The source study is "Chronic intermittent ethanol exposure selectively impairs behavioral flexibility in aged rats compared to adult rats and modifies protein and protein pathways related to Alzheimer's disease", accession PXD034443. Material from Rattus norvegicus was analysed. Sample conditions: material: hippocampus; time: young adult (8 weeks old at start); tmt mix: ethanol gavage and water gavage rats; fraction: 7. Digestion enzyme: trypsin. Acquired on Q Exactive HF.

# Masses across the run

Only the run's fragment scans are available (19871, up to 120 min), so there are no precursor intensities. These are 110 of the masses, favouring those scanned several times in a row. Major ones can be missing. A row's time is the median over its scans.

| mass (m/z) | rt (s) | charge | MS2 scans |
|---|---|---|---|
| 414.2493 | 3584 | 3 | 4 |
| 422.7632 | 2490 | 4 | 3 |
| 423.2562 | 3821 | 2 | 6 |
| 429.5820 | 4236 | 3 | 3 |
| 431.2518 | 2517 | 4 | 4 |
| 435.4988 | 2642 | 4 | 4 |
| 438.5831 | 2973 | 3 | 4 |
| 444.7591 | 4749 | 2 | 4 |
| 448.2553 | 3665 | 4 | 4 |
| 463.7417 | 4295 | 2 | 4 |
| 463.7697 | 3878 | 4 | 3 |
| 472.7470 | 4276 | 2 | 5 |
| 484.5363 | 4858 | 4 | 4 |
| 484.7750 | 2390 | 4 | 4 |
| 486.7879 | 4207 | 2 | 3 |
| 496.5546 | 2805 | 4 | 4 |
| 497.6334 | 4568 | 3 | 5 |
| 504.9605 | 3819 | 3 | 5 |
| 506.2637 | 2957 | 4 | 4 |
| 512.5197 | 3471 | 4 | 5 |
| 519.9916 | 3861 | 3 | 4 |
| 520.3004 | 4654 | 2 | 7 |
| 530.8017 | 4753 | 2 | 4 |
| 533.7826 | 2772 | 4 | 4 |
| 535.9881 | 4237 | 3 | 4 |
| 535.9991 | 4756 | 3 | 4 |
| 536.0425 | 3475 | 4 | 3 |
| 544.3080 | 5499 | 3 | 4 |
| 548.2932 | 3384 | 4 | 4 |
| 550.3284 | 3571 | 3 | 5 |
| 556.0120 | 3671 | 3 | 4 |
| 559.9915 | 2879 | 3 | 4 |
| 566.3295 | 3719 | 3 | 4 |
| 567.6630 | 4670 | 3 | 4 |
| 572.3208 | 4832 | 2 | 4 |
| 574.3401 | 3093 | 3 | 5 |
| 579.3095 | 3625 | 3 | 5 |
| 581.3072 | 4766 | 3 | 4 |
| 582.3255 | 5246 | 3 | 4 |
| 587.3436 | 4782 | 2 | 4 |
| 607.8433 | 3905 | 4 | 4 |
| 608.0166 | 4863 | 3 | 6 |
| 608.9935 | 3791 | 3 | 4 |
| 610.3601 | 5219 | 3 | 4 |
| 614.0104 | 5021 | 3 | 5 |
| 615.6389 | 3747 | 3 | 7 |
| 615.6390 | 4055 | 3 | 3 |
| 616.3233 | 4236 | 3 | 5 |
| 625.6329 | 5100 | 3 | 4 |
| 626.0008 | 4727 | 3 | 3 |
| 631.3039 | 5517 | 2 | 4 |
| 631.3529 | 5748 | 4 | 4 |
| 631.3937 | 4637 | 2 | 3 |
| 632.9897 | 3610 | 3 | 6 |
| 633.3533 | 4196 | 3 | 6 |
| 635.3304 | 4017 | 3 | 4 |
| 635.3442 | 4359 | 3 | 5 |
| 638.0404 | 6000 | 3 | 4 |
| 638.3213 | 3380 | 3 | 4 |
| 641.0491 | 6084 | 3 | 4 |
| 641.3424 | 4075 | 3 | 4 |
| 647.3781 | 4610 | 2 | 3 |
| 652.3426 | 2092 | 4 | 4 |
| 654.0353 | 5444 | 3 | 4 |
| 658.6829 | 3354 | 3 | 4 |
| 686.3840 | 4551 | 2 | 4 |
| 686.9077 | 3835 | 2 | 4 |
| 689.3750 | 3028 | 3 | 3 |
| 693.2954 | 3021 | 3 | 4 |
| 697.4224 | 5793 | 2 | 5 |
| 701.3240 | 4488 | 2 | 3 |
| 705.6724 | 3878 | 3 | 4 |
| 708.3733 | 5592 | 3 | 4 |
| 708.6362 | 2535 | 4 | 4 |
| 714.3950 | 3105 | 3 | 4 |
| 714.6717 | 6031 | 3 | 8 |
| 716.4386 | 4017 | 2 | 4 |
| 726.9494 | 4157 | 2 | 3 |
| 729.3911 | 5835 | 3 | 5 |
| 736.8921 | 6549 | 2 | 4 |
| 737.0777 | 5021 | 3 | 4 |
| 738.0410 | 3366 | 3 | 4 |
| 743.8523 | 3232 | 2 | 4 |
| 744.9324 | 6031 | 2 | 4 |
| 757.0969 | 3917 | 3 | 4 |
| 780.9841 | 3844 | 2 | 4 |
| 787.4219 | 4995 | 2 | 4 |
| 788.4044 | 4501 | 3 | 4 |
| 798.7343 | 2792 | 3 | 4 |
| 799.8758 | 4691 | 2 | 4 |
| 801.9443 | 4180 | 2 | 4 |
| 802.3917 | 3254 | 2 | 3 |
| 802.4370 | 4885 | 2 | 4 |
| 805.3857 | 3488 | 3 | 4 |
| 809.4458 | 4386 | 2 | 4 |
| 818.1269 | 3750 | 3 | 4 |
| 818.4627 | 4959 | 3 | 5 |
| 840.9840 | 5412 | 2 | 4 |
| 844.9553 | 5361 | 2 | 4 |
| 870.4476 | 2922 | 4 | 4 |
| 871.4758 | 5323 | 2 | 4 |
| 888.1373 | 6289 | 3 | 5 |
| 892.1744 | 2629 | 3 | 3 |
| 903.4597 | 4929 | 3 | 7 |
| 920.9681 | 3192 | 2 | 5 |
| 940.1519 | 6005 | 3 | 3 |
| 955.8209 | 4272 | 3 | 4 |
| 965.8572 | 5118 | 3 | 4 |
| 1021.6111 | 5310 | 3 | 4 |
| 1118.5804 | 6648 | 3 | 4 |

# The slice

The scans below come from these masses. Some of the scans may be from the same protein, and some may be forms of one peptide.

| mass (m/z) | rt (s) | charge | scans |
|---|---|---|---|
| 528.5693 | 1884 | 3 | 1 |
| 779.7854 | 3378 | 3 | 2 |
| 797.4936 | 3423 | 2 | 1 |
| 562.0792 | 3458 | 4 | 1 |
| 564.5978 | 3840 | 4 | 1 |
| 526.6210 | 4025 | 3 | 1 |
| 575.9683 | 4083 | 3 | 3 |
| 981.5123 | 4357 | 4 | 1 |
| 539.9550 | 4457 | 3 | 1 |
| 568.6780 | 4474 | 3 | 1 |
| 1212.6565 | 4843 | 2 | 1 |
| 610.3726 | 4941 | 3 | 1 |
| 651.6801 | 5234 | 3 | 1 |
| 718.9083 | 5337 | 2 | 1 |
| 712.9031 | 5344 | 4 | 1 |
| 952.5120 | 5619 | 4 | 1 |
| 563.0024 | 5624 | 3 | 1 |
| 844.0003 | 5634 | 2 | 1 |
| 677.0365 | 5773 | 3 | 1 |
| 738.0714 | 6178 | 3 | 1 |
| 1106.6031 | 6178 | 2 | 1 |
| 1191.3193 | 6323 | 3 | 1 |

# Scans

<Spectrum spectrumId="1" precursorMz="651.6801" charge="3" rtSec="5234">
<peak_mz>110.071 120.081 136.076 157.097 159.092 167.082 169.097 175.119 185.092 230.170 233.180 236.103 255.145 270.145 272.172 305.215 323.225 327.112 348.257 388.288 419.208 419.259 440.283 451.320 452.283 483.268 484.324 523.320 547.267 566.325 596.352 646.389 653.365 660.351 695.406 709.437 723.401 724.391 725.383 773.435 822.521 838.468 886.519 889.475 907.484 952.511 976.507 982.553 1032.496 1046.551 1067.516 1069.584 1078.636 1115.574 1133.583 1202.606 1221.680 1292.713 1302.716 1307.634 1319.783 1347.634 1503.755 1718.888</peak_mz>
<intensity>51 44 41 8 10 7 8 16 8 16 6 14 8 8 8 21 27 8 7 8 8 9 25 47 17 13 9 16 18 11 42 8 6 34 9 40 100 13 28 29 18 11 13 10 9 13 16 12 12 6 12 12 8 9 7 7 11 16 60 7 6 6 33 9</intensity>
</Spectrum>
Assigned peaks:
  120.08 imm F
  175.12 y_1
  255.15 y_2-NH3
  272.17 y_2
  305.22 cleaved tag
  419.21 y_3
  452.28 b_1
  483.27 y_4-CH4SO
  523.32 b_2
  547.27 y_4
  596.35 y_5-CH4SO
  660.35 y_5
  695.41 a_4
  709.44 y_6-CH4SO
  723.40 b_4
  773.44 y_6
  822.52 y_7-CH4SO
  886.52 y_7
  889.48 b_6-H2O
  907.48 b_6
  982.55 y_8-CH4SO
  1046.55 y_8
  1067.52 b_7
  1069.58 y_9-CH4SO
  1115.57 y_9-H2O
  1133.58 y_9
Matches: {"[TMTpro]-FAEAPSC[Carbamidomethyl]LIIQM[Oxidation]PR": "almost certain"}
From: Ubiquitin carboxyl-terminal hydrolase CYLD (Cyld, Q66H62)

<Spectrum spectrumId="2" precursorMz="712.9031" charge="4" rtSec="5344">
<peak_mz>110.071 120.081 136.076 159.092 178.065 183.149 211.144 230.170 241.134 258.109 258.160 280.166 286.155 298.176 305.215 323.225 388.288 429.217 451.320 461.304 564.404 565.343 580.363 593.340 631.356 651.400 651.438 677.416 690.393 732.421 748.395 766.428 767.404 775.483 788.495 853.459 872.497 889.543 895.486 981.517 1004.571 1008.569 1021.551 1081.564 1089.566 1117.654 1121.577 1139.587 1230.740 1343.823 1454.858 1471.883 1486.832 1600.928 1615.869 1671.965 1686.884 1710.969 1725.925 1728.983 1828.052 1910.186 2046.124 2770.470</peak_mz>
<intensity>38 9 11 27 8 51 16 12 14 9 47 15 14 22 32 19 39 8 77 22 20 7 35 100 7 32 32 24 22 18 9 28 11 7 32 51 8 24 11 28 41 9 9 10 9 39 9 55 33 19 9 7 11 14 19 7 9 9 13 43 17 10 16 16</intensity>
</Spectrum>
Assigned peaks:
  110.07 imm H
  183.15 internal-PI-CO
  211.14 internal-PI
  258.11 internal-EQ
  280.17 internal-PIS-H2O
  298.18 internal-PIS
  305.22 cleaved tag
  429.22 internal-PISM
  451.32 y_1
  564.40 y_2
  565.34 a_2
  593.34 b_2
  651.44 y_3
  690.39 b_3
  788.50 y_4
  872.50 b_5-H2O
  889.54 y_5
  1004.57 y_6
  1021.55 b_6
  1117.65 y_7
  1230.74 y_8
  1343.82 y_9
  1454.86 y_10-NH3
  1471.88 y_10
  1600.93 y_11
  1671.97 y_12
  1710.97 y_13-H2O
  1728.98 y_13
  1828.05 y_14
  2046.12 y_16
Matches: {"C[Carbamidomethyl]K[TMTpro]PISMVGAEQLLLDTHSLK[TMTpro]": "almost certain"}
From: Vacuolar protein sorting-associated protein 53 homolog (Vps53, A6HGU5)

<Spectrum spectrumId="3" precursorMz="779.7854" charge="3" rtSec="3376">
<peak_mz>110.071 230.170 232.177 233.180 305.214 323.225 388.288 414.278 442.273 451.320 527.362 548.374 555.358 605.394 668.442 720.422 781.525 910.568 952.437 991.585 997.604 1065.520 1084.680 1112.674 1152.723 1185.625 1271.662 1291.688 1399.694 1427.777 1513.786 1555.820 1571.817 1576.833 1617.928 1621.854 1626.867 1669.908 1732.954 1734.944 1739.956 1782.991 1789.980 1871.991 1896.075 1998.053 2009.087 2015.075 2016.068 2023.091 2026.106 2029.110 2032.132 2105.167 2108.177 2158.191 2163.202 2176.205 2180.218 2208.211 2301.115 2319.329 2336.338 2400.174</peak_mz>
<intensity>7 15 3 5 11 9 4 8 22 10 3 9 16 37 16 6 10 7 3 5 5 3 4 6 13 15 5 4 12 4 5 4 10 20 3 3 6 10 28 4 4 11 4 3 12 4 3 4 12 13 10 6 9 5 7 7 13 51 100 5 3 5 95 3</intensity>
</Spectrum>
Assigned peaks:
  110.07 imm H
  305.21 cleaved tag
  414.28 a_1
  442.27 b_1
  451.32 y_1
  527.36 a_2
  548.37 y_2
  555.36 b_2
  605.39 y_3
  668.44 b_3
  720.42 y_4
  781.53 b_4
  910.57 b_5
  1152.72 y_5
  1185.63 b_7
  1427.78 y_7
  1617.93 b_8
  1669.91 y_9
  1732.95 b_9
  1782.99 y_10
  1789.98 b_10
  1896.08 y_11
Matches: {"[TMTpro]-HLLLEC[Carbamidomethyl]DK[TMTpro]DGPK[TMTpro]": "almost certain"}
From: NACHT and WD repeat domain containing 2 (Nwd2, A0A0G2JZT1)

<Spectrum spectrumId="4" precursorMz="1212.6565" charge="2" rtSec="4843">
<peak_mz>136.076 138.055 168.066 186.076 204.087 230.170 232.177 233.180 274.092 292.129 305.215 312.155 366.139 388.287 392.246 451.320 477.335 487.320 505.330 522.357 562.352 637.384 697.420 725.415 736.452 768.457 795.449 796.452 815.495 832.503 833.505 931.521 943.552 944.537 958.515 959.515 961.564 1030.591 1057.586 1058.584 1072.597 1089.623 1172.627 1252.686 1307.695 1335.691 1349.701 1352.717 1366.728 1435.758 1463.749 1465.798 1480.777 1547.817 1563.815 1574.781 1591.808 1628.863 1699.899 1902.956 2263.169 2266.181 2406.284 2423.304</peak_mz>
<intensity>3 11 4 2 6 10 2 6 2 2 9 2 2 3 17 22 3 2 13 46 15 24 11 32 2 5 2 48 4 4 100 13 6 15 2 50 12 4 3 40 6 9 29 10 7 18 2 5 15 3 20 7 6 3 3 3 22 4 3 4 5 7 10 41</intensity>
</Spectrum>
Assigned peaks:
  136.08 imm Y
  292.13 internal-YQ
  305.22 cleaved tag
  312.16 internal-PVD
  392.25 b_1
  451.32 y_1
  477.34 a_2
  487.32 b_2-H2O
  505.33 b_2
  522.36 y_2
  562.35 b_3
  637.38 y_3
  697.42 a_4
  725.42 b_4
  736.45 y_4
  768.46 a_5
  796.45 b_5
  815.50 y_5-H2O
  833.51 y_5
  931.52 a_6
  943.55 y_6-H2O
  944.54 y_6-NH3
  959.52 b_6
  961.56 y_6
  1030.59 a_7
  1058.58 b_7
  1072.60 y_7-NH3
  1089.62 y_7
  1172.63 b_8
  1252.69 y_8
  1307.70 a_9
  1335.69 b_9
  1349.70 y_9-NH3
  1366.73 y_9
  1435.76 a_10
  1463.75 b_10
  1465.80 y_10
  1563.82 a_11
  1574.78 b_11-NH3
  1591.81 b_11
  1628.86 y_11
  1699.90 y_12
  1902.96 b_14
Matches: {"[TMTpro]-SLGYAYVNYQQPVDAK[TMTpro]": "almost certain"}
From: Poly(A) binding protein, cytoplasmic 1-like 2A (Pabpc1l2b, A0A8I5ZSJ2)

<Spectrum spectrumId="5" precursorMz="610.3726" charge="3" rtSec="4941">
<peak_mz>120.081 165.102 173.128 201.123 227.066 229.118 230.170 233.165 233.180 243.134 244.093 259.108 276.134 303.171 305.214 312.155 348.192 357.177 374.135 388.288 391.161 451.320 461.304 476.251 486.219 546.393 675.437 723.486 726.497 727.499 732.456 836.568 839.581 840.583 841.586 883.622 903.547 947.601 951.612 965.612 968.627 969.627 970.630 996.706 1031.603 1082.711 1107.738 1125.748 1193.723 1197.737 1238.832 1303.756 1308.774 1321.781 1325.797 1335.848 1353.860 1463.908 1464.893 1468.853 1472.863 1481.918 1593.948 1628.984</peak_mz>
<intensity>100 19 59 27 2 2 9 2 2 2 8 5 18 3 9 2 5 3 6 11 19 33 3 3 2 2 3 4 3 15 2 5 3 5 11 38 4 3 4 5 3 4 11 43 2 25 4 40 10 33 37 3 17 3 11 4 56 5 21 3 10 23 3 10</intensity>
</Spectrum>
Assigned peaks:
  120.08 imm F
  173.13 a_2
  201.12 b_2
  229.12 internal-DL
  243.13 internal-LE
  244.09 internal-QD
  276.13 internal-FQ
  305.21 cleaved tag
  348.19 b_3
  357.18 internal-QDL
  391.16 internal-FQD
  451.32 y_1
  476.25 b_4
  486.22 internal-QDLE
  546.39 internal-LK[TMTpro]
  675.44 internal-ELK[TMTpro]
  732.46 y_7-H2O^2
  883.62 y_2
  996.71 y_3
  1107.74 y_4-H2O
  1125.75 y_4
  1238.83 y_5
  1335.85 y_6-H2O
  1353.86 y_6
  1463.91 y_7-H2O
  1464.89 y_7-NH3
  1481.92 y_7
  1628.98 y_8
Matches: {"SLFQDLELK[TMTpro]K[TMTpro]": "almost certain"}
From: Glutamate receptor 2 (Gria2, P19491)

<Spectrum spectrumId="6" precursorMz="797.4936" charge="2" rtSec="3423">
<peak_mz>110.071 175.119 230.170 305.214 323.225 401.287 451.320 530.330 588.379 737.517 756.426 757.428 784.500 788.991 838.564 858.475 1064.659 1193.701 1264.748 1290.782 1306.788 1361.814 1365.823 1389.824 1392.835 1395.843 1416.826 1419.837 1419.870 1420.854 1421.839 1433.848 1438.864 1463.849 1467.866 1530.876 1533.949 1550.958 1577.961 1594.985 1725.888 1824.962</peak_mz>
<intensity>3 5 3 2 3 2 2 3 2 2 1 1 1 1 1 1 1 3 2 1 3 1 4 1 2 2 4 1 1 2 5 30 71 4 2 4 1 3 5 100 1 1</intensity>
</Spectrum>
Assigned peaks:
  175.12 y_1
  305.21 cleaved tag
  401.29 y_3
  530.33 y_4
  737.52 b_1
  756.43 y_6
  838.56 b_2
  1064.66 b_4
  1193.70 b_5
  1306.79 b_6
  1419.87 b_7
Matches: {"[TMTpro]-K[TMTpro]TPEELLR": "highly likely"}
From: Charged multivesicular body protein 2A (Chmp2a, A0A8I5ZY10)

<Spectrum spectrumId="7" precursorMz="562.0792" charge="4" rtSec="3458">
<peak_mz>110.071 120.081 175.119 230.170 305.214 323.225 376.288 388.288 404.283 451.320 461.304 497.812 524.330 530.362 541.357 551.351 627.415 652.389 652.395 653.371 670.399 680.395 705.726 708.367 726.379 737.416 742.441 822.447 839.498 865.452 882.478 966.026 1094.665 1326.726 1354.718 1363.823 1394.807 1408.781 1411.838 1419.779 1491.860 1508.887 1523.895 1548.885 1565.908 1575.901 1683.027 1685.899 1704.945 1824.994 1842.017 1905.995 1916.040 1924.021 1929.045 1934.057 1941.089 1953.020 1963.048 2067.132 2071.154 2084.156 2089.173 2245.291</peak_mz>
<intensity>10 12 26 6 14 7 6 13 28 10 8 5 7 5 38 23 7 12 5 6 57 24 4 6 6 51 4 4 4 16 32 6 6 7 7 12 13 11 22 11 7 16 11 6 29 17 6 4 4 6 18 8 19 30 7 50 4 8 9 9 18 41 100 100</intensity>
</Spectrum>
Assigned peaks:
  120.08 imm F
  175.12 y_1
  305.21 cleaved tag
  376.29 a_1
  404.28 b_1
  524.33 y_4-NH3
  530.36 internal-PK[TMTpro]
  541.36 y_4
  551.35 b_2
  627.42 internal-PPK[TMTpro]
  652.39 y_5-H2O
  652.40 a_3
  653.37 y_5-NH3
  670.40 y_5
  680.40 b_3
  708.37 internal-PDEPLR
  737.42 b_4
  742.44 internal-PK[TMTpro]PD
  839.50 internal-PPK[TMTpro]PD
  865.45 y_7-NH3
  882.48 y_7
  1363.82 b_7
  1394.81 y_9-NH3
  1411.84 y_9
  1491.86 y_10-NH3
  1508.89 y_10
  1548.89 y_11-NH3
  1565.91 y_11
  1575.90 b_9
  1704.95 b_10
  1824.99 y_13-NH3
  1842.02 y_13
  2245.29 parent
Matches: {"[TMTpro]-VFEGPPK[TMTpro]PDEPLRR": "almost certain"}
From: Neutral cholesterol ester hydrolase 1 (Nceh1, B2GV54)

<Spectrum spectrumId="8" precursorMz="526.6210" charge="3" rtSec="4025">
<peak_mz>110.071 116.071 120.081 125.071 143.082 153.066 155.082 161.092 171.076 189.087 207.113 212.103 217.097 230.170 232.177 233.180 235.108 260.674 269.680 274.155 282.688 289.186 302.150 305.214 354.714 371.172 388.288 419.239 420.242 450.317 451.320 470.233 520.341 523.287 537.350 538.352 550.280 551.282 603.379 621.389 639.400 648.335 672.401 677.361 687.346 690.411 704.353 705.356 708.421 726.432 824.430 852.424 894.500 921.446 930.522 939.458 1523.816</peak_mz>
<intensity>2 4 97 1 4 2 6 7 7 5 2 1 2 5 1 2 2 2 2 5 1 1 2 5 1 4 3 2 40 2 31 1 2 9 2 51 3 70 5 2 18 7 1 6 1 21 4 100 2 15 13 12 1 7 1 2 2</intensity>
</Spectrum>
Assigned peaks:
  120.08 imm F
  155.08 internal-PG
  161.09 internal-ST-CO
  171.08 internal-ST-H2O
  189.09 internal-ST
  207.11 internal-FS-CO
  217.10 internal-FS-H2O
  235.11 internal-FS
  260.67 y_2-H2O^2
  269.68 y_2^2
  302.15 internal-PGF
  305.21 cleaved tag
  354.71 y_4-H2O^2
  420.24 b_1
  451.32 y_1
  520.34 y_2-H2O
  523.29 a_2
  538.35 y_2
  551.28 b_2
  621.39 y_3-H2O
  639.40 y_3
  648.34 b_3
  677.36 a_4
  687.35 b_4-H2O
  705.36 b_4
  708.42 y_4-H2O
  726.43 y_4
  824.43 a_5
  852.42 b_5
  921.45 b_6-H2O
  930.52 y_6
  939.46 b_6
Matches: {"[TMTpro]-DMPGFSTSK[TMTpro]": "almost certain"}
From: Isovaleryl-CoA dehydrogenase, mitochondrial (Ivd, P12007)

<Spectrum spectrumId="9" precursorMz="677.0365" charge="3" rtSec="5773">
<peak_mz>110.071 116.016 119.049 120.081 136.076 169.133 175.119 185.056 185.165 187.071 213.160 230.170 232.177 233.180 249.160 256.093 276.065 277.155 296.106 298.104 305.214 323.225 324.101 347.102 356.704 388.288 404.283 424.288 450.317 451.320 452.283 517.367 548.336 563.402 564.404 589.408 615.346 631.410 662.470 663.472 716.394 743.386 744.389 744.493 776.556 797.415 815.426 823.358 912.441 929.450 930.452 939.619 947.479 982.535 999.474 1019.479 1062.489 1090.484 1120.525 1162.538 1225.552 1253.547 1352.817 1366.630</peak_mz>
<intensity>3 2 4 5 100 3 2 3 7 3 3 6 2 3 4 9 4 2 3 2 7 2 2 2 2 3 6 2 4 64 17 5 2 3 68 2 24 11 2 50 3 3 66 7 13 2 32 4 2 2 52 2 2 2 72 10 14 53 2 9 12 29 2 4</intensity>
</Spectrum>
Assigned peaks:
  120.08 imm F
  136.08 imm Y
  185.17 internal-IV-CO
  187.07 internal-AD
  213.16 internal-IV
  249.16 internal-YI-CO
  276.07 internal-DC[Carbamidomethyl]
  277.16 internal-YI
  296.11 internal-C[Carbamidomethyl]Y-CO
  305.21 cleaved tag
  324.10 internal-C[Carbamidomethyl]Y
  347.10 internal-ADC[Carbamidomethyl]
  424.29 a_1
  451.32 y_1
  452.28 b_1
  564.40 y_2
  615.35 b_2
  663.47 y_3
  716.39 a_3
  744.39 b_3
  776.56 y_4
  797.42 b_4-H2O
  815.43 b_4
  912.44 b_5-H2O
  930.45 b_5
  939.62 y_5
  1062.49 a_6
  1090.48 b_6
  1225.55 a_7
  1253.55 b_7
  1366.63 b_8
Matches: {"[TMTpro]-FYEADC[Carbamidomethyl]YIVLK[TMTpro]": "almost certain"}
From: Protein flightless-1 homolog (Flii, Q5RKI5)

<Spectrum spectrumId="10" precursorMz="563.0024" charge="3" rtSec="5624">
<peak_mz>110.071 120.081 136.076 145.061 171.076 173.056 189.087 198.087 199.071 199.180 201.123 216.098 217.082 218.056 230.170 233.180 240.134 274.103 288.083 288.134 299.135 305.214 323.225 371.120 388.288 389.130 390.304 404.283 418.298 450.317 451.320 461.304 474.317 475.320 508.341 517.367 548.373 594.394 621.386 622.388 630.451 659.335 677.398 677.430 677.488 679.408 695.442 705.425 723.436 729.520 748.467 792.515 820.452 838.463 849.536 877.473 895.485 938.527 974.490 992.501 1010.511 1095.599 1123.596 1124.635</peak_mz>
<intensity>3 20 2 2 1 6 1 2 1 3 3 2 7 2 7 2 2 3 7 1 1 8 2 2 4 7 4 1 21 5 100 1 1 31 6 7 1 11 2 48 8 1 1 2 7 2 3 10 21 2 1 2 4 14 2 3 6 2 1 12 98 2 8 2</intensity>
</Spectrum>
Assigned peaks:
  120.08 imm F
  145.06 internal-DG-CO
  173.06 internal-DG
  189.09 internal-TD-CO
  199.07 internal-TD-H2O
  217.08 internal-TD
  274.10 internal-TDG
  288.08 internal-DGD
  305.21 cleaved tag
  389.13 internal-TDGD
  390.30 a_1
  418.30 b_1
  451.32 y_1
  475.32 b_2
  594.39 a_3
  622.39 b_3
  677.49 y_3
  695.44 a_4
  705.43 b_4-H2O
  723.44 b_4
  792.52 y_4
  820.45 b_5-H2O
  838.46 b_5
  849.54 y_5
  877.47 b_6-H2O
  895.49 b_6
  992.50 b_7-H2O
  1010.51 b_7
  1095.60 a_8
  1123.60 b_8
Matches: {"[TMTpro]-LGFTDGDLLK[TMTpro]": "almost certain"}
From: Glutamate receptor 2 (Gria2, P19491)

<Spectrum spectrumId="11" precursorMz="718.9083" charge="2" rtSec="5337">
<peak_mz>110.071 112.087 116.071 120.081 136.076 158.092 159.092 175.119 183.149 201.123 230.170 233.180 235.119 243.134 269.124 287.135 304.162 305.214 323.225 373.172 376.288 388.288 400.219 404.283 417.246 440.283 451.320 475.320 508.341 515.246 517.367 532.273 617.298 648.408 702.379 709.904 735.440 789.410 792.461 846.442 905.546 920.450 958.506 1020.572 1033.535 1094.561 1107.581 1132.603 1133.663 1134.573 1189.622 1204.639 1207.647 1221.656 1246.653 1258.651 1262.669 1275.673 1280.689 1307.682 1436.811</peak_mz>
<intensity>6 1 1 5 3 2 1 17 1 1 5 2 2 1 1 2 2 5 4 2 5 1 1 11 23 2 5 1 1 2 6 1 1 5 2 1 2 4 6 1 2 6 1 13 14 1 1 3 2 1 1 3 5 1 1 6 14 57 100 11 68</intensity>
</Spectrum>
Assigned peaks:
  112.09 imm R-NH3
  158.09 y_1-NH3
  175.12 y_1
  287.14 y_2-NH3
  304.16 y_2
  305.21 cleaved tag
  373.17 internal-SGLD
  376.29 a_1
  400.22 y_3-NH3
  404.28 b_1
  417.25 y_3
  515.25 y_4-NH3
  517.37 b_2
  532.27 y_4
  648.41 b_3
  702.38 y_6
  709.90 parent-H2O^2
  735.44 b_4
  789.41 y_7
  792.46 b_5
  905.55 b_6
  920.45 y_8
  1020.57 b_7
  1033.54 y_9
  1133.66 b_8
  1436.81 parent
Matches: {"[TMTpro]-VLMSGLDLER": "almost certain"}
From: Isovaleryl-CoA dehydrogenase, mitochondrial (Ivd, P12007)

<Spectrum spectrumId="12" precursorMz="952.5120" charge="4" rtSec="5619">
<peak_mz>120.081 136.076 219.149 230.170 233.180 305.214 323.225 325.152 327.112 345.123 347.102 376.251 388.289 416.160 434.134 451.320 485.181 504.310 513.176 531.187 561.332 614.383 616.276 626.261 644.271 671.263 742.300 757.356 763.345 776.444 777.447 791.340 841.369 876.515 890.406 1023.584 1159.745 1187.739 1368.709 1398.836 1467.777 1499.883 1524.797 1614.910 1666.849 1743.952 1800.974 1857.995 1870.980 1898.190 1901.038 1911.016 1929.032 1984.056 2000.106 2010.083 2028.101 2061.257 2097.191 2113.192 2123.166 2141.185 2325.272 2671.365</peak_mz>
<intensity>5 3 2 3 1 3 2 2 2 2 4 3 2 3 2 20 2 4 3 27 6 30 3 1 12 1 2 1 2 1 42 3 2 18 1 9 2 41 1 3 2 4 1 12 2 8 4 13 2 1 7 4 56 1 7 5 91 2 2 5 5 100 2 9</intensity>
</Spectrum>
Assigned peaks:
  120.08 imm F
  136.08 imm Y
  305.21 cleaved tag
  327.11 internal-PSC[Carbamidomethyl]-H2O
  345.12 internal-PSC[Carbamidomethyl]
  347.10 internal-C[Carbamidomethyl]AD
  376.25 b_1
  416.16 internal-PSC[Carbamidomethyl]A
  434.13 internal-SC[Carbamidomethyl]AD
  451.32 y_1
  504.31 b_2
  531.19 internal-PSC[Carbamidomethyl]AD
  561.33 b_3
  614.38 y_2
  644.27 internal-PSC[Carbamidomethyl]ADL
  777.45 y_3
  876.52 y_4
  1023.58 y_5
  1159.75 a_6
  1187.74 b_6
  1398.84 b_8
  1499.88 b_9
  1614.91 b_10
  1666.85 y_11
  1743.95 b_11
  1800.97 b_12
  1858.00 b_13
  1901.04 a_14
  1911.02 b_14-H2O
  1929.03 b_14
  2000.11 a_15
  2010.08 b_15-H2O
  2028.10 b_15
  2113.19 a_16
  2123.17 b_16-H2O
  2141.19 b_16
  2325.27 b_18
  2671.37 b_21
Matches: {"[TMTpro]-AQGPPK[TMTpro]PNTDEGGAVLPSC[Carbamidomethyl]ADLFVYYK[TMTpro]": "almost certain"}
From: Vacuolar protein sorting-associated protein 53 homolog (Vps53, A6HGU5)

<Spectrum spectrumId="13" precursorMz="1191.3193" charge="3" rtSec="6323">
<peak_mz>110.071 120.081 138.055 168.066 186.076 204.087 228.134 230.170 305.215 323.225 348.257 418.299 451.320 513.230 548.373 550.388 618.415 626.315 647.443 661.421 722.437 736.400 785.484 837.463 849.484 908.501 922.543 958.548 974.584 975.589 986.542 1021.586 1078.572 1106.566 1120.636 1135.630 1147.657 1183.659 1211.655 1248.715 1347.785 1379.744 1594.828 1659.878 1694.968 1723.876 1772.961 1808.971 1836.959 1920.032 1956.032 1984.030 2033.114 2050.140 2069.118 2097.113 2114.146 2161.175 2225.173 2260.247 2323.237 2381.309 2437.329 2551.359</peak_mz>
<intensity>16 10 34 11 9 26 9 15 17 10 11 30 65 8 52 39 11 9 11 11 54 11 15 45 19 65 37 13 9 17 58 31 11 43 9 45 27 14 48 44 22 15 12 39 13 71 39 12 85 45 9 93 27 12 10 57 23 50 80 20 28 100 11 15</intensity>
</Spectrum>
Assigned peaks:
  110.07 imm H
  120.08 imm F
  228.13 internal-QV
  305.22 cleaved tag
  418.30 b_1
  451.32 y_1
  513.23 internal-PASQE
  550.39 y_2
  626.32 internal-PASQEI
  722.44 y_4
  736.40 b_4
  785.48 b_5-CH4SO
  837.46 y_5
  849.48 b_5
  908.50 y_6
  922.54 b_6-CH4SO
  958.55 a_6
  986.54 b_6
  1021.59 y_7
  1135.63 y_8
  1147.66 b_8-CH4SO
  1183.66 a_8
  1211.66 b_8
  1248.72 y_9
  1347.79 y_10
  1379.74 b_10
  1594.83 b_12
  1659.88 b_13-CH4SO
  1723.88 b_13
  1772.96 b_14-CH4SO
  1808.97 a_14
  1836.96 b_14
  1920.03 b_15-CH4SO
  1956.03 a_15
  1984.03 b_15
  2033.11 b_16-CH4SO
  2069.12 a_16
  2097.11 b_16
  2161.18 b_17-CH4SO
  2225.17 b_17
  2260.25 b_18-CH4SO
  2437.33 b_19
  2551.36 b_20
Matches: {"[TMTpro]-INGM[Oxidation]IHPQPASQEIFLQVLNLADGDVK[TMTpro]": "almost certain"}
From: Solute carrier family 15 member 2 (Slc15a2, Q63424)

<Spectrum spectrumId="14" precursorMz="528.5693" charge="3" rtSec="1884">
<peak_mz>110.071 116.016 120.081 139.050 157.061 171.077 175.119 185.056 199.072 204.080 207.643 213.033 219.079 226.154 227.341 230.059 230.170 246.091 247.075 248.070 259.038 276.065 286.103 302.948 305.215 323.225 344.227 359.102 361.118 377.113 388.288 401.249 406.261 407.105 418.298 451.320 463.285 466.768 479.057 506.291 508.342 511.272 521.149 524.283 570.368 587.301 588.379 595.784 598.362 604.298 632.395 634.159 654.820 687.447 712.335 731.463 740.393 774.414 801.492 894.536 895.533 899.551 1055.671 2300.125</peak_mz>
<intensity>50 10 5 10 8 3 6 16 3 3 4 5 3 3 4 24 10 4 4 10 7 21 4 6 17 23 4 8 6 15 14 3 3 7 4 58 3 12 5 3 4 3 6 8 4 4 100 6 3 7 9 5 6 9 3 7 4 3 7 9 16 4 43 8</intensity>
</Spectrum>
Assigned peaks:
  110.07 imm H
  219.08 internal-DM-CO
  246.09 internal-MN
  247.08 internal-DM
  248.07 a_2
  276.07 b_2
  305.22 cleaved tag
  344.23 y_3^2
  359.10 b_3-H2O
  361.12 internal-DMN
  377.11 b_3
  401.25 y_4^2
  407.11 internal-C[Carbamidomethyl]DM
  451.32 y_1
  466.77 y_5^2
  521.15 internal-C[Carbamidomethyl]DMN
  524.28 y_6^2
  570.37 y_2-H2O
  588.38 y_2
  595.78 y_7-NH3^2
  604.30 y_7^2
  634.16 b_5-H2O
  654.82 y_8^2
  687.45 y_3
  712.34 y_9^2
  801.49 y_4
Matches: {"C[Carbamidomethyl]DTC[Carbamidomethyl]DMNVHK[TMTpro]": "almost certain"}
From: Protein kinase C alpha type (Prkca, P05696)

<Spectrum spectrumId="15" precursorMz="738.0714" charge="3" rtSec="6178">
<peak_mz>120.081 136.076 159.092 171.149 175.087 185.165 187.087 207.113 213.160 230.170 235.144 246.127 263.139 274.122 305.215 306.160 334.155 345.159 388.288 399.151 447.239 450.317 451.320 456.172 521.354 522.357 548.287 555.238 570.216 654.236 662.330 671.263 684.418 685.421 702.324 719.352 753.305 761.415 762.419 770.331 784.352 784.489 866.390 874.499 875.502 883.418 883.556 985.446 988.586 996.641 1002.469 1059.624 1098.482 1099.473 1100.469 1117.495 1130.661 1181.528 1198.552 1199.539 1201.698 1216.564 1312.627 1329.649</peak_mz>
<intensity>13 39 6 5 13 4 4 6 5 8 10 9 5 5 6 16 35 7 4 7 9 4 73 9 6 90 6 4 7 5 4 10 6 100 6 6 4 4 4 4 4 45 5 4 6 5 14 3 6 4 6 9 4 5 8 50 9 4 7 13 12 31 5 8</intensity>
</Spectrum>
Assigned peaks:
  120.08 imm F
  136.08 imm Y
  159.09 imm W
  185.17 internal-VL-CO
  213.16 internal-VL
  235.14 internal-VY-CO
  263.14 internal-VY
  305.22 cleaved tag
  306.16 a_2
  334.16 b_2
  399.15 internal-PDAD
  447.24 b_3
  451.32 y_1
  522.36 y_2
  548.29 b_4
  662.33 b_5
  685.42 y_3
  702.32 b_6-NH3
  719.35 b_6
  784.49 y_4
  883.56 y_5
  985.45 b_9-NH3
  996.64 y_6
  1002.47 b_9
  1100.47 b_10-NH3
  1117.50 b_10
  1198.55 b_11-H2O
  1199.54 b_11-NH3
  1216.56 b_11
  1312.63 b_12-NH3
  1329.65 b_12
Matches: {"FWITNGPDADVLVVYAK[TMTpro]": "almost certain"}
From: Isovaleryl-CoA dehydrogenase, mitochondrial (Ivd, P12007)

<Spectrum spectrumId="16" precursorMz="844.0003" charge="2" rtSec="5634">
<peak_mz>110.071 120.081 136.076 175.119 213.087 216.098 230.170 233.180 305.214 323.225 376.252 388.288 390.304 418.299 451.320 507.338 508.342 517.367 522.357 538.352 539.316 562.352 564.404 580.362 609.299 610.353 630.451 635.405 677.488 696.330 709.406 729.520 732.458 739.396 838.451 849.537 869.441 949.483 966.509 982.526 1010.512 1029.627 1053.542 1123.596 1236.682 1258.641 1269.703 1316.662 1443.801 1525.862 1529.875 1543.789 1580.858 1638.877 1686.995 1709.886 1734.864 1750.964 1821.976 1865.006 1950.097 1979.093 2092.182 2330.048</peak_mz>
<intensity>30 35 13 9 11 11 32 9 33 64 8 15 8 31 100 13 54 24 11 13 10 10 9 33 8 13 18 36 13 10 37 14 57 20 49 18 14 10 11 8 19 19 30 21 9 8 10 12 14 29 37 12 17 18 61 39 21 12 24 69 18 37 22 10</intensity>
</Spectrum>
The same neutral mass as scan 10, in a different charge state and at about the same time. Recurring here: scan 10's b_1, b_7, b_8, y_1, y_3 and y_5.
Assigned peaks:
  120.08 imm F
  305.21 cleaved tag
  390.30 a_1
  418.30 b_1
  451.32 y_1
  564.40 y_2
  677.49 y_3
  849.54 y_5
  1010.51 b_7
  1123.60 b_8
  1236.68 b_9
  1269.70 y_9
  1687.00 parent
Matches: {"[TMTpro]-LGFTDGDLLK[TMTpro]": "almost certain"}
From: Glutamate receptor 2 (Gria2, P19491)

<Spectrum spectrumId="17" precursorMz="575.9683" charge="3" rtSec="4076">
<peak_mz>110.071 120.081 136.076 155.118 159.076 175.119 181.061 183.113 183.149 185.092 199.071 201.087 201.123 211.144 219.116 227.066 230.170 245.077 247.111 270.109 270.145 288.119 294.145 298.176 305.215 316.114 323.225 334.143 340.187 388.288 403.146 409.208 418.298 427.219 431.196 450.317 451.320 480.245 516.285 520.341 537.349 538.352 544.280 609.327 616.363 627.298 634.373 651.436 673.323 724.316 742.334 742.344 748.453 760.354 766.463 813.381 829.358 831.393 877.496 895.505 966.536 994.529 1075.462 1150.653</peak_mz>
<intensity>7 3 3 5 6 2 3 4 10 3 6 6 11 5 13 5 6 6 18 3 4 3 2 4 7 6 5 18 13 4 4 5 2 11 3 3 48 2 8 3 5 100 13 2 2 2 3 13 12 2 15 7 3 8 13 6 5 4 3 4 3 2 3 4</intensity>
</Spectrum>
Assigned peaks:
  159.08 internal-SA
  183.11 b_2-CH4SO
  183.15 internal-PI-CO
  185.09 internal-SP
  201.09 internal-AE
  201.12 internal-LS
  211.14 internal-PI
  219.12 a_2
  227.07 internal-ED-H2O
  245.08 internal-ED
  247.11 b_2
  270.11 internal-ESA-H2O
  270.15 b_3-CH4SO
  288.12 internal-ESA
  298.18 internal-SPI
  305.22 cleaved tag
  316.11 internal-AED
  334.14 b_3
  340.19 internal-PIE
  403.15 internal-SAED
  427.22 internal-SPIE
  431.20 b_4
  451.32 y_1
  516.29 a_5
  520.34 y_2-H2O
  538.35 y_2
  544.28 b_5
  609.33 b_6-CH4SO
  627.30 internal-PIESAE
  651.44 y_3
  673.32 b_6
  742.34 b_7-H2O
  748.45 y_4-H2O
  760.35 b_7
  766.46 y_4
  813.38 b_8-H2O
  831.39 b_8
  877.50 y_5-H2O
  895.51 y_5
  966.54 y_6
  1075.46 b_10
Matches: {"M[Oxidation]VSPIESAEDLSK[TMTpro]": "almost certain"}
From: Glutamate receptor 2 (Gria2, P19491)

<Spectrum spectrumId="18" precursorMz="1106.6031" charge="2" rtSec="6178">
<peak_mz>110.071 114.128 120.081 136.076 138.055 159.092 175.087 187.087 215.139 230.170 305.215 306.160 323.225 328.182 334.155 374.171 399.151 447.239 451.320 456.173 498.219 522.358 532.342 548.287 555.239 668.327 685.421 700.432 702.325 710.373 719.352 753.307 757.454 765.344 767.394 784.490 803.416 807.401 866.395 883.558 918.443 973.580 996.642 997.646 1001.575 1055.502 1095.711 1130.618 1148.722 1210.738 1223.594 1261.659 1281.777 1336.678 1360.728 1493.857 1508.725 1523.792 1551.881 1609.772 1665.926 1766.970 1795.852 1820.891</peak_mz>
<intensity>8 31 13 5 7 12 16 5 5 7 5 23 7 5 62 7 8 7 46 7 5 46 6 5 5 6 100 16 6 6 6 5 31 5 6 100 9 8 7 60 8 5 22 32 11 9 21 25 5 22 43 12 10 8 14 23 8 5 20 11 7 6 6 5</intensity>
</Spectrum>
Same neutral mass as scan 15, at another charge and at about the same time. Recurring here: that scan's b_4, b_6, y_1, y_2, y_3, y_4, y_5 and y_6.
Assigned peaks:
  120.08 imm F
  136.08 imm Y
  159.09 imm W
  215.14 internal-IT
  305.22 cleaved tag
  306.16 a_2
  334.16 b_2
  399.15 internal-PDAD
  447.24 b_3
  451.32 y_1
  498.22 internal-PDADV
  522.36 y_2
  548.29 b_4
  685.42 y_3
  702.33 b_6-NH3
  719.35 b_6
  784.49 y_4
  883.56 y_5
  996.64 y_6
  1095.71 y_7
  1210.74 y_8
  1281.78 y_9
  1493.86 y_11
Matches: {"FWITNGPDADVLVVYAK[TMTpro]": "almost certain"}
From: Isovaleryl-CoA dehydrogenase, mitochondrial (Ivd, P12007)

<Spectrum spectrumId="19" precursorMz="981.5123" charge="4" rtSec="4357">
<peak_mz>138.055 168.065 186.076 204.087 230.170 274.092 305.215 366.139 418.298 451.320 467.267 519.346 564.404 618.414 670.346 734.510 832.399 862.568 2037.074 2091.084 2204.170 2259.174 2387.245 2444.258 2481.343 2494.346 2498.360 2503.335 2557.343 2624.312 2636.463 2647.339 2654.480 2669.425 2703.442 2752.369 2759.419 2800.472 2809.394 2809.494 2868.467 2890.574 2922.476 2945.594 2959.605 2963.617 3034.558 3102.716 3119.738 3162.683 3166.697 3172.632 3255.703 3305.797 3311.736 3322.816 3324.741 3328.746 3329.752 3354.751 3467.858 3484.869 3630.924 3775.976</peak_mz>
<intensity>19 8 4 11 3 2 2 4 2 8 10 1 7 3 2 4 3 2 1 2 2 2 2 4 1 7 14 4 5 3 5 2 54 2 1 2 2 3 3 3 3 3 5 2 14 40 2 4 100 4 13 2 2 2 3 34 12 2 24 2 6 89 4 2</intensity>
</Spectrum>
Assigned peaks: none
Matches: no peptide assigned

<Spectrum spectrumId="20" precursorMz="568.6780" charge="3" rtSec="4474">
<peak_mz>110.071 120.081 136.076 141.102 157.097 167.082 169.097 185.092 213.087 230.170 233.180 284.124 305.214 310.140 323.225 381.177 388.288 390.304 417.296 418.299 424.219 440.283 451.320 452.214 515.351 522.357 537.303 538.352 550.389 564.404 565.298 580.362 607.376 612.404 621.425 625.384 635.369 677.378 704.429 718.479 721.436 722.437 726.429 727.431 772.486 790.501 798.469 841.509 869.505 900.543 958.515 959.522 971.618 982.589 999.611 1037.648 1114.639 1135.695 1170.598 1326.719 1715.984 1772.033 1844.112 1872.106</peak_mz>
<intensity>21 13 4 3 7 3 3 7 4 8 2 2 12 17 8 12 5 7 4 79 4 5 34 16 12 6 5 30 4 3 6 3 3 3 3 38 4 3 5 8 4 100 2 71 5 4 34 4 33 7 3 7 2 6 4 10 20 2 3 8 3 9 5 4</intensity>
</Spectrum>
Assigned peaks:
  157.10 internal-PS-CO
  167.08 internal-PS-H2O
  185.09 internal-PS
  213.09 internal-PD
  284.12 internal-PDA
  305.21 cleaved tag
  310.14 internal-PPD
  381.18 internal-PPDA
  390.30 a_1
  418.30 b_1
  451.32 y_1
  452.21 internal-PPDAA
  515.35 b_2
  538.35 y_2
  565.30 internal-PPDAAL
  607.38 y_3-H2O
  612.40 b_3
  625.38 y_3
  704.43 y_4-H2O
  722.44 y_4
  727.43 b_4
  798.47 b_5
  841.51 a_6
  869.51 b_6
  982.59 b_7
Matches: {"[TMTpro]-LPPDAALPSSK[TMTpro]": "almost certain"}
From: Potential RabGAP (Tbc1d10a, Q566D9)

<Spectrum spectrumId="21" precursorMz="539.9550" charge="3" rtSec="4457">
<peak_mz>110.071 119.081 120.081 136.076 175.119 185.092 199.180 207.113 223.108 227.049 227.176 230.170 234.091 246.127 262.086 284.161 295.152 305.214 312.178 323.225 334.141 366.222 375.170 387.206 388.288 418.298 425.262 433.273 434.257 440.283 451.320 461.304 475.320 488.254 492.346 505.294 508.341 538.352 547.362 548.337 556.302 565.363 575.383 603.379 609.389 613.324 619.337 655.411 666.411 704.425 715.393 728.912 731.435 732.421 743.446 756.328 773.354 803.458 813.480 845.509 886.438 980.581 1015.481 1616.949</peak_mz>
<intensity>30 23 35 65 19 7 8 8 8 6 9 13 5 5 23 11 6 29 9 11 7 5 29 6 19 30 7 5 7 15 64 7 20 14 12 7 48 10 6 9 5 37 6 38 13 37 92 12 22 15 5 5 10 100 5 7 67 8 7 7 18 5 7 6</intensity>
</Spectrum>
Assigned peaks:
  110.07 imm H
  175.12 y_1
  295.15 y_2-NH3
  305.21 cleaved tag
  312.18 y_2
  418.30 b_1
  425.26 y_3
  475.32 b_2
  556.30 y_4
  575.38 a_3
  603.38 b_3
  613.32 y_5
  704.43 a_4
  715.39 b_4-NH3
  732.42 b_4
  756.33 y_6-NH3
  773.35 y_6
  845.51 b_5
  886.44 y_7
  1015.48 y_8
Matches: {"[TMTpro]-LGQELC[Carbamidomethyl]GMLHR": "almost certain"}
From: Protein flightless-1 homolog (Flii, Q5RKI5)

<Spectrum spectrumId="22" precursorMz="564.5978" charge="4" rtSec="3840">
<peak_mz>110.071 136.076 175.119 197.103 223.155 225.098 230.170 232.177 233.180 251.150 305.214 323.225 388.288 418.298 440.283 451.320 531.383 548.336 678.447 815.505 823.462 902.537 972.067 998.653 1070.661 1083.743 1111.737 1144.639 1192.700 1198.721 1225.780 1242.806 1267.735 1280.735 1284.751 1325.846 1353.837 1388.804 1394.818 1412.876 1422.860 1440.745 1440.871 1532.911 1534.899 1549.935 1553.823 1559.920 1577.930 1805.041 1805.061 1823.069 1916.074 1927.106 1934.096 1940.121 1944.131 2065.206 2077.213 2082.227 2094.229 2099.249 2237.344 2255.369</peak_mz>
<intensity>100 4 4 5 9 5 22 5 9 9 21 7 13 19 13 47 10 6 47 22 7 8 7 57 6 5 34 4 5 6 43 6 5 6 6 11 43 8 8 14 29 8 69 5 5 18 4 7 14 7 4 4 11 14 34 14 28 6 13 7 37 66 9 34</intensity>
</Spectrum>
Assigned peaks: none
Matches: no confident match

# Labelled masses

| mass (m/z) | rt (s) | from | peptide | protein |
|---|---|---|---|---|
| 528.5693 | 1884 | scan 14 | C[Carbamidomethyl]DTC[Carbamidomethyl]DMNVHK[TMTpro] | Prkca |
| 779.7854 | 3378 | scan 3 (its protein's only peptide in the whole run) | [TMTpro]-HLLLEC[Carbamidomethyl]DK[TMTpro]DGPK[TMTpro] | Nwd2 (rests on one peptide) |
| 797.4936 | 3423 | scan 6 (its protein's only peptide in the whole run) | [TMTpro]-K[TMTpro]TPEELLR | Chmp2a (rests on one peptide) |
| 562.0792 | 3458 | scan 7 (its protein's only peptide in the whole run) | [TMTpro]-VFEGPPK[TMTpro]PDEPLRR | Nceh1 (rests on one peptide) |
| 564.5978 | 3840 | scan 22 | not assigned | - |
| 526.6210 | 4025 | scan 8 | [TMTpro]-DMPGFSTSK[TMTpro] | Ivd |
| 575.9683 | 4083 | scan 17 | M[Oxidation]VSPIESAEDLSK[TMTpro] | Gria2 |
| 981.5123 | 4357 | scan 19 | not assigned | - |
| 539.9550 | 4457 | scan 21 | [TMTpro]-LGQELC[Carbamidomethyl]GMLHR | Flii |
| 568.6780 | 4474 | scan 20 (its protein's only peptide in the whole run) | [TMTpro]-LPPDAALPSSK[TMTpro] | Tbc1d10a (rests on one peptide) |
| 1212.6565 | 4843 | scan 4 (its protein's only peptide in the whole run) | [TMTpro]-SLGYAYVNYQQPVDAK[TMTpro] | Pabpc1l2b (rests on one peptide) |
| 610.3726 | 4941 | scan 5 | SLFQDLELK[TMTpro]K[TMTpro] | Gria2 |
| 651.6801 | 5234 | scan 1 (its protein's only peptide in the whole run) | [TMTpro]-FAEAPSC[Carbamidomethyl]LIIQM[Oxidation]PR | Cyld (rests on one peptide) |
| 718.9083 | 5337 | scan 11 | [TMTpro]-VLMSGLDLER | Ivd |
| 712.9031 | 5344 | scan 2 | C[Carbamidomethyl]K[TMTpro]PISMVGAEQLLLDTHSLK[TMTpro] | Vps53 |
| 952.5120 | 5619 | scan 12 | [TMTpro]-AQGPPK[TMTpro]PNTDEGGAVLPSC[Carbamidomethyl]ADLFVYYK[TMTpro] | Vps53 |
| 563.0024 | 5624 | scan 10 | [TMTpro]-LGFTDGDLLK[TMTpro] | Gria2 |
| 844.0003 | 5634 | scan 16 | [TMTpro]-LGFTDGDLLK[TMTpro] | Gria2 |
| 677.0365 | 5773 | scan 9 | [TMTpro]-FYEADC[Carbamidomethyl]YIVLK[TMTpro] | Flii |
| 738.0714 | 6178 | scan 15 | FWITNGPDADVLVVYAK[TMTpro] | Ivd |
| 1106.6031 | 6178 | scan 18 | FWITNGPDADVLVVYAK[TMTpro] | Ivd |
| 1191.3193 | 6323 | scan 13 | [TMTpro]-INGM[Oxidation]IHPQPASQEIFLQVLNLADGDVK[TMTpro] | Slc15a2 |

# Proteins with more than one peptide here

- Scans 2 and 12: 2 peptides of Vacuolar protein sorting-associated protein 53 homolog (Vps53, A6HGU5). These scans cover residues 453-479 and 685-704 of its 832 residues.
- Scans 5, 10, 16 and 17: 3 peptides of Glutamate receptor 2 (Gria2, P19491). These scans cover residues 194-203, 240-249 and 650-662 of its 883 residues.
- Scans 8, 11, 15 and 18: 3 peptides of Isovaleryl-CoA dehydrogenase, mitochondrial (Ivd, P12007). These scans cover residues 195-211, 231-239 and 276-285 of its 424 residues.
- Scans 9 and 21: 2 peptides of Protein flightless-1 homolog (Flii, Q5RKI5). These scans cover residues 522-532 and 803-813 of its 1270 residues.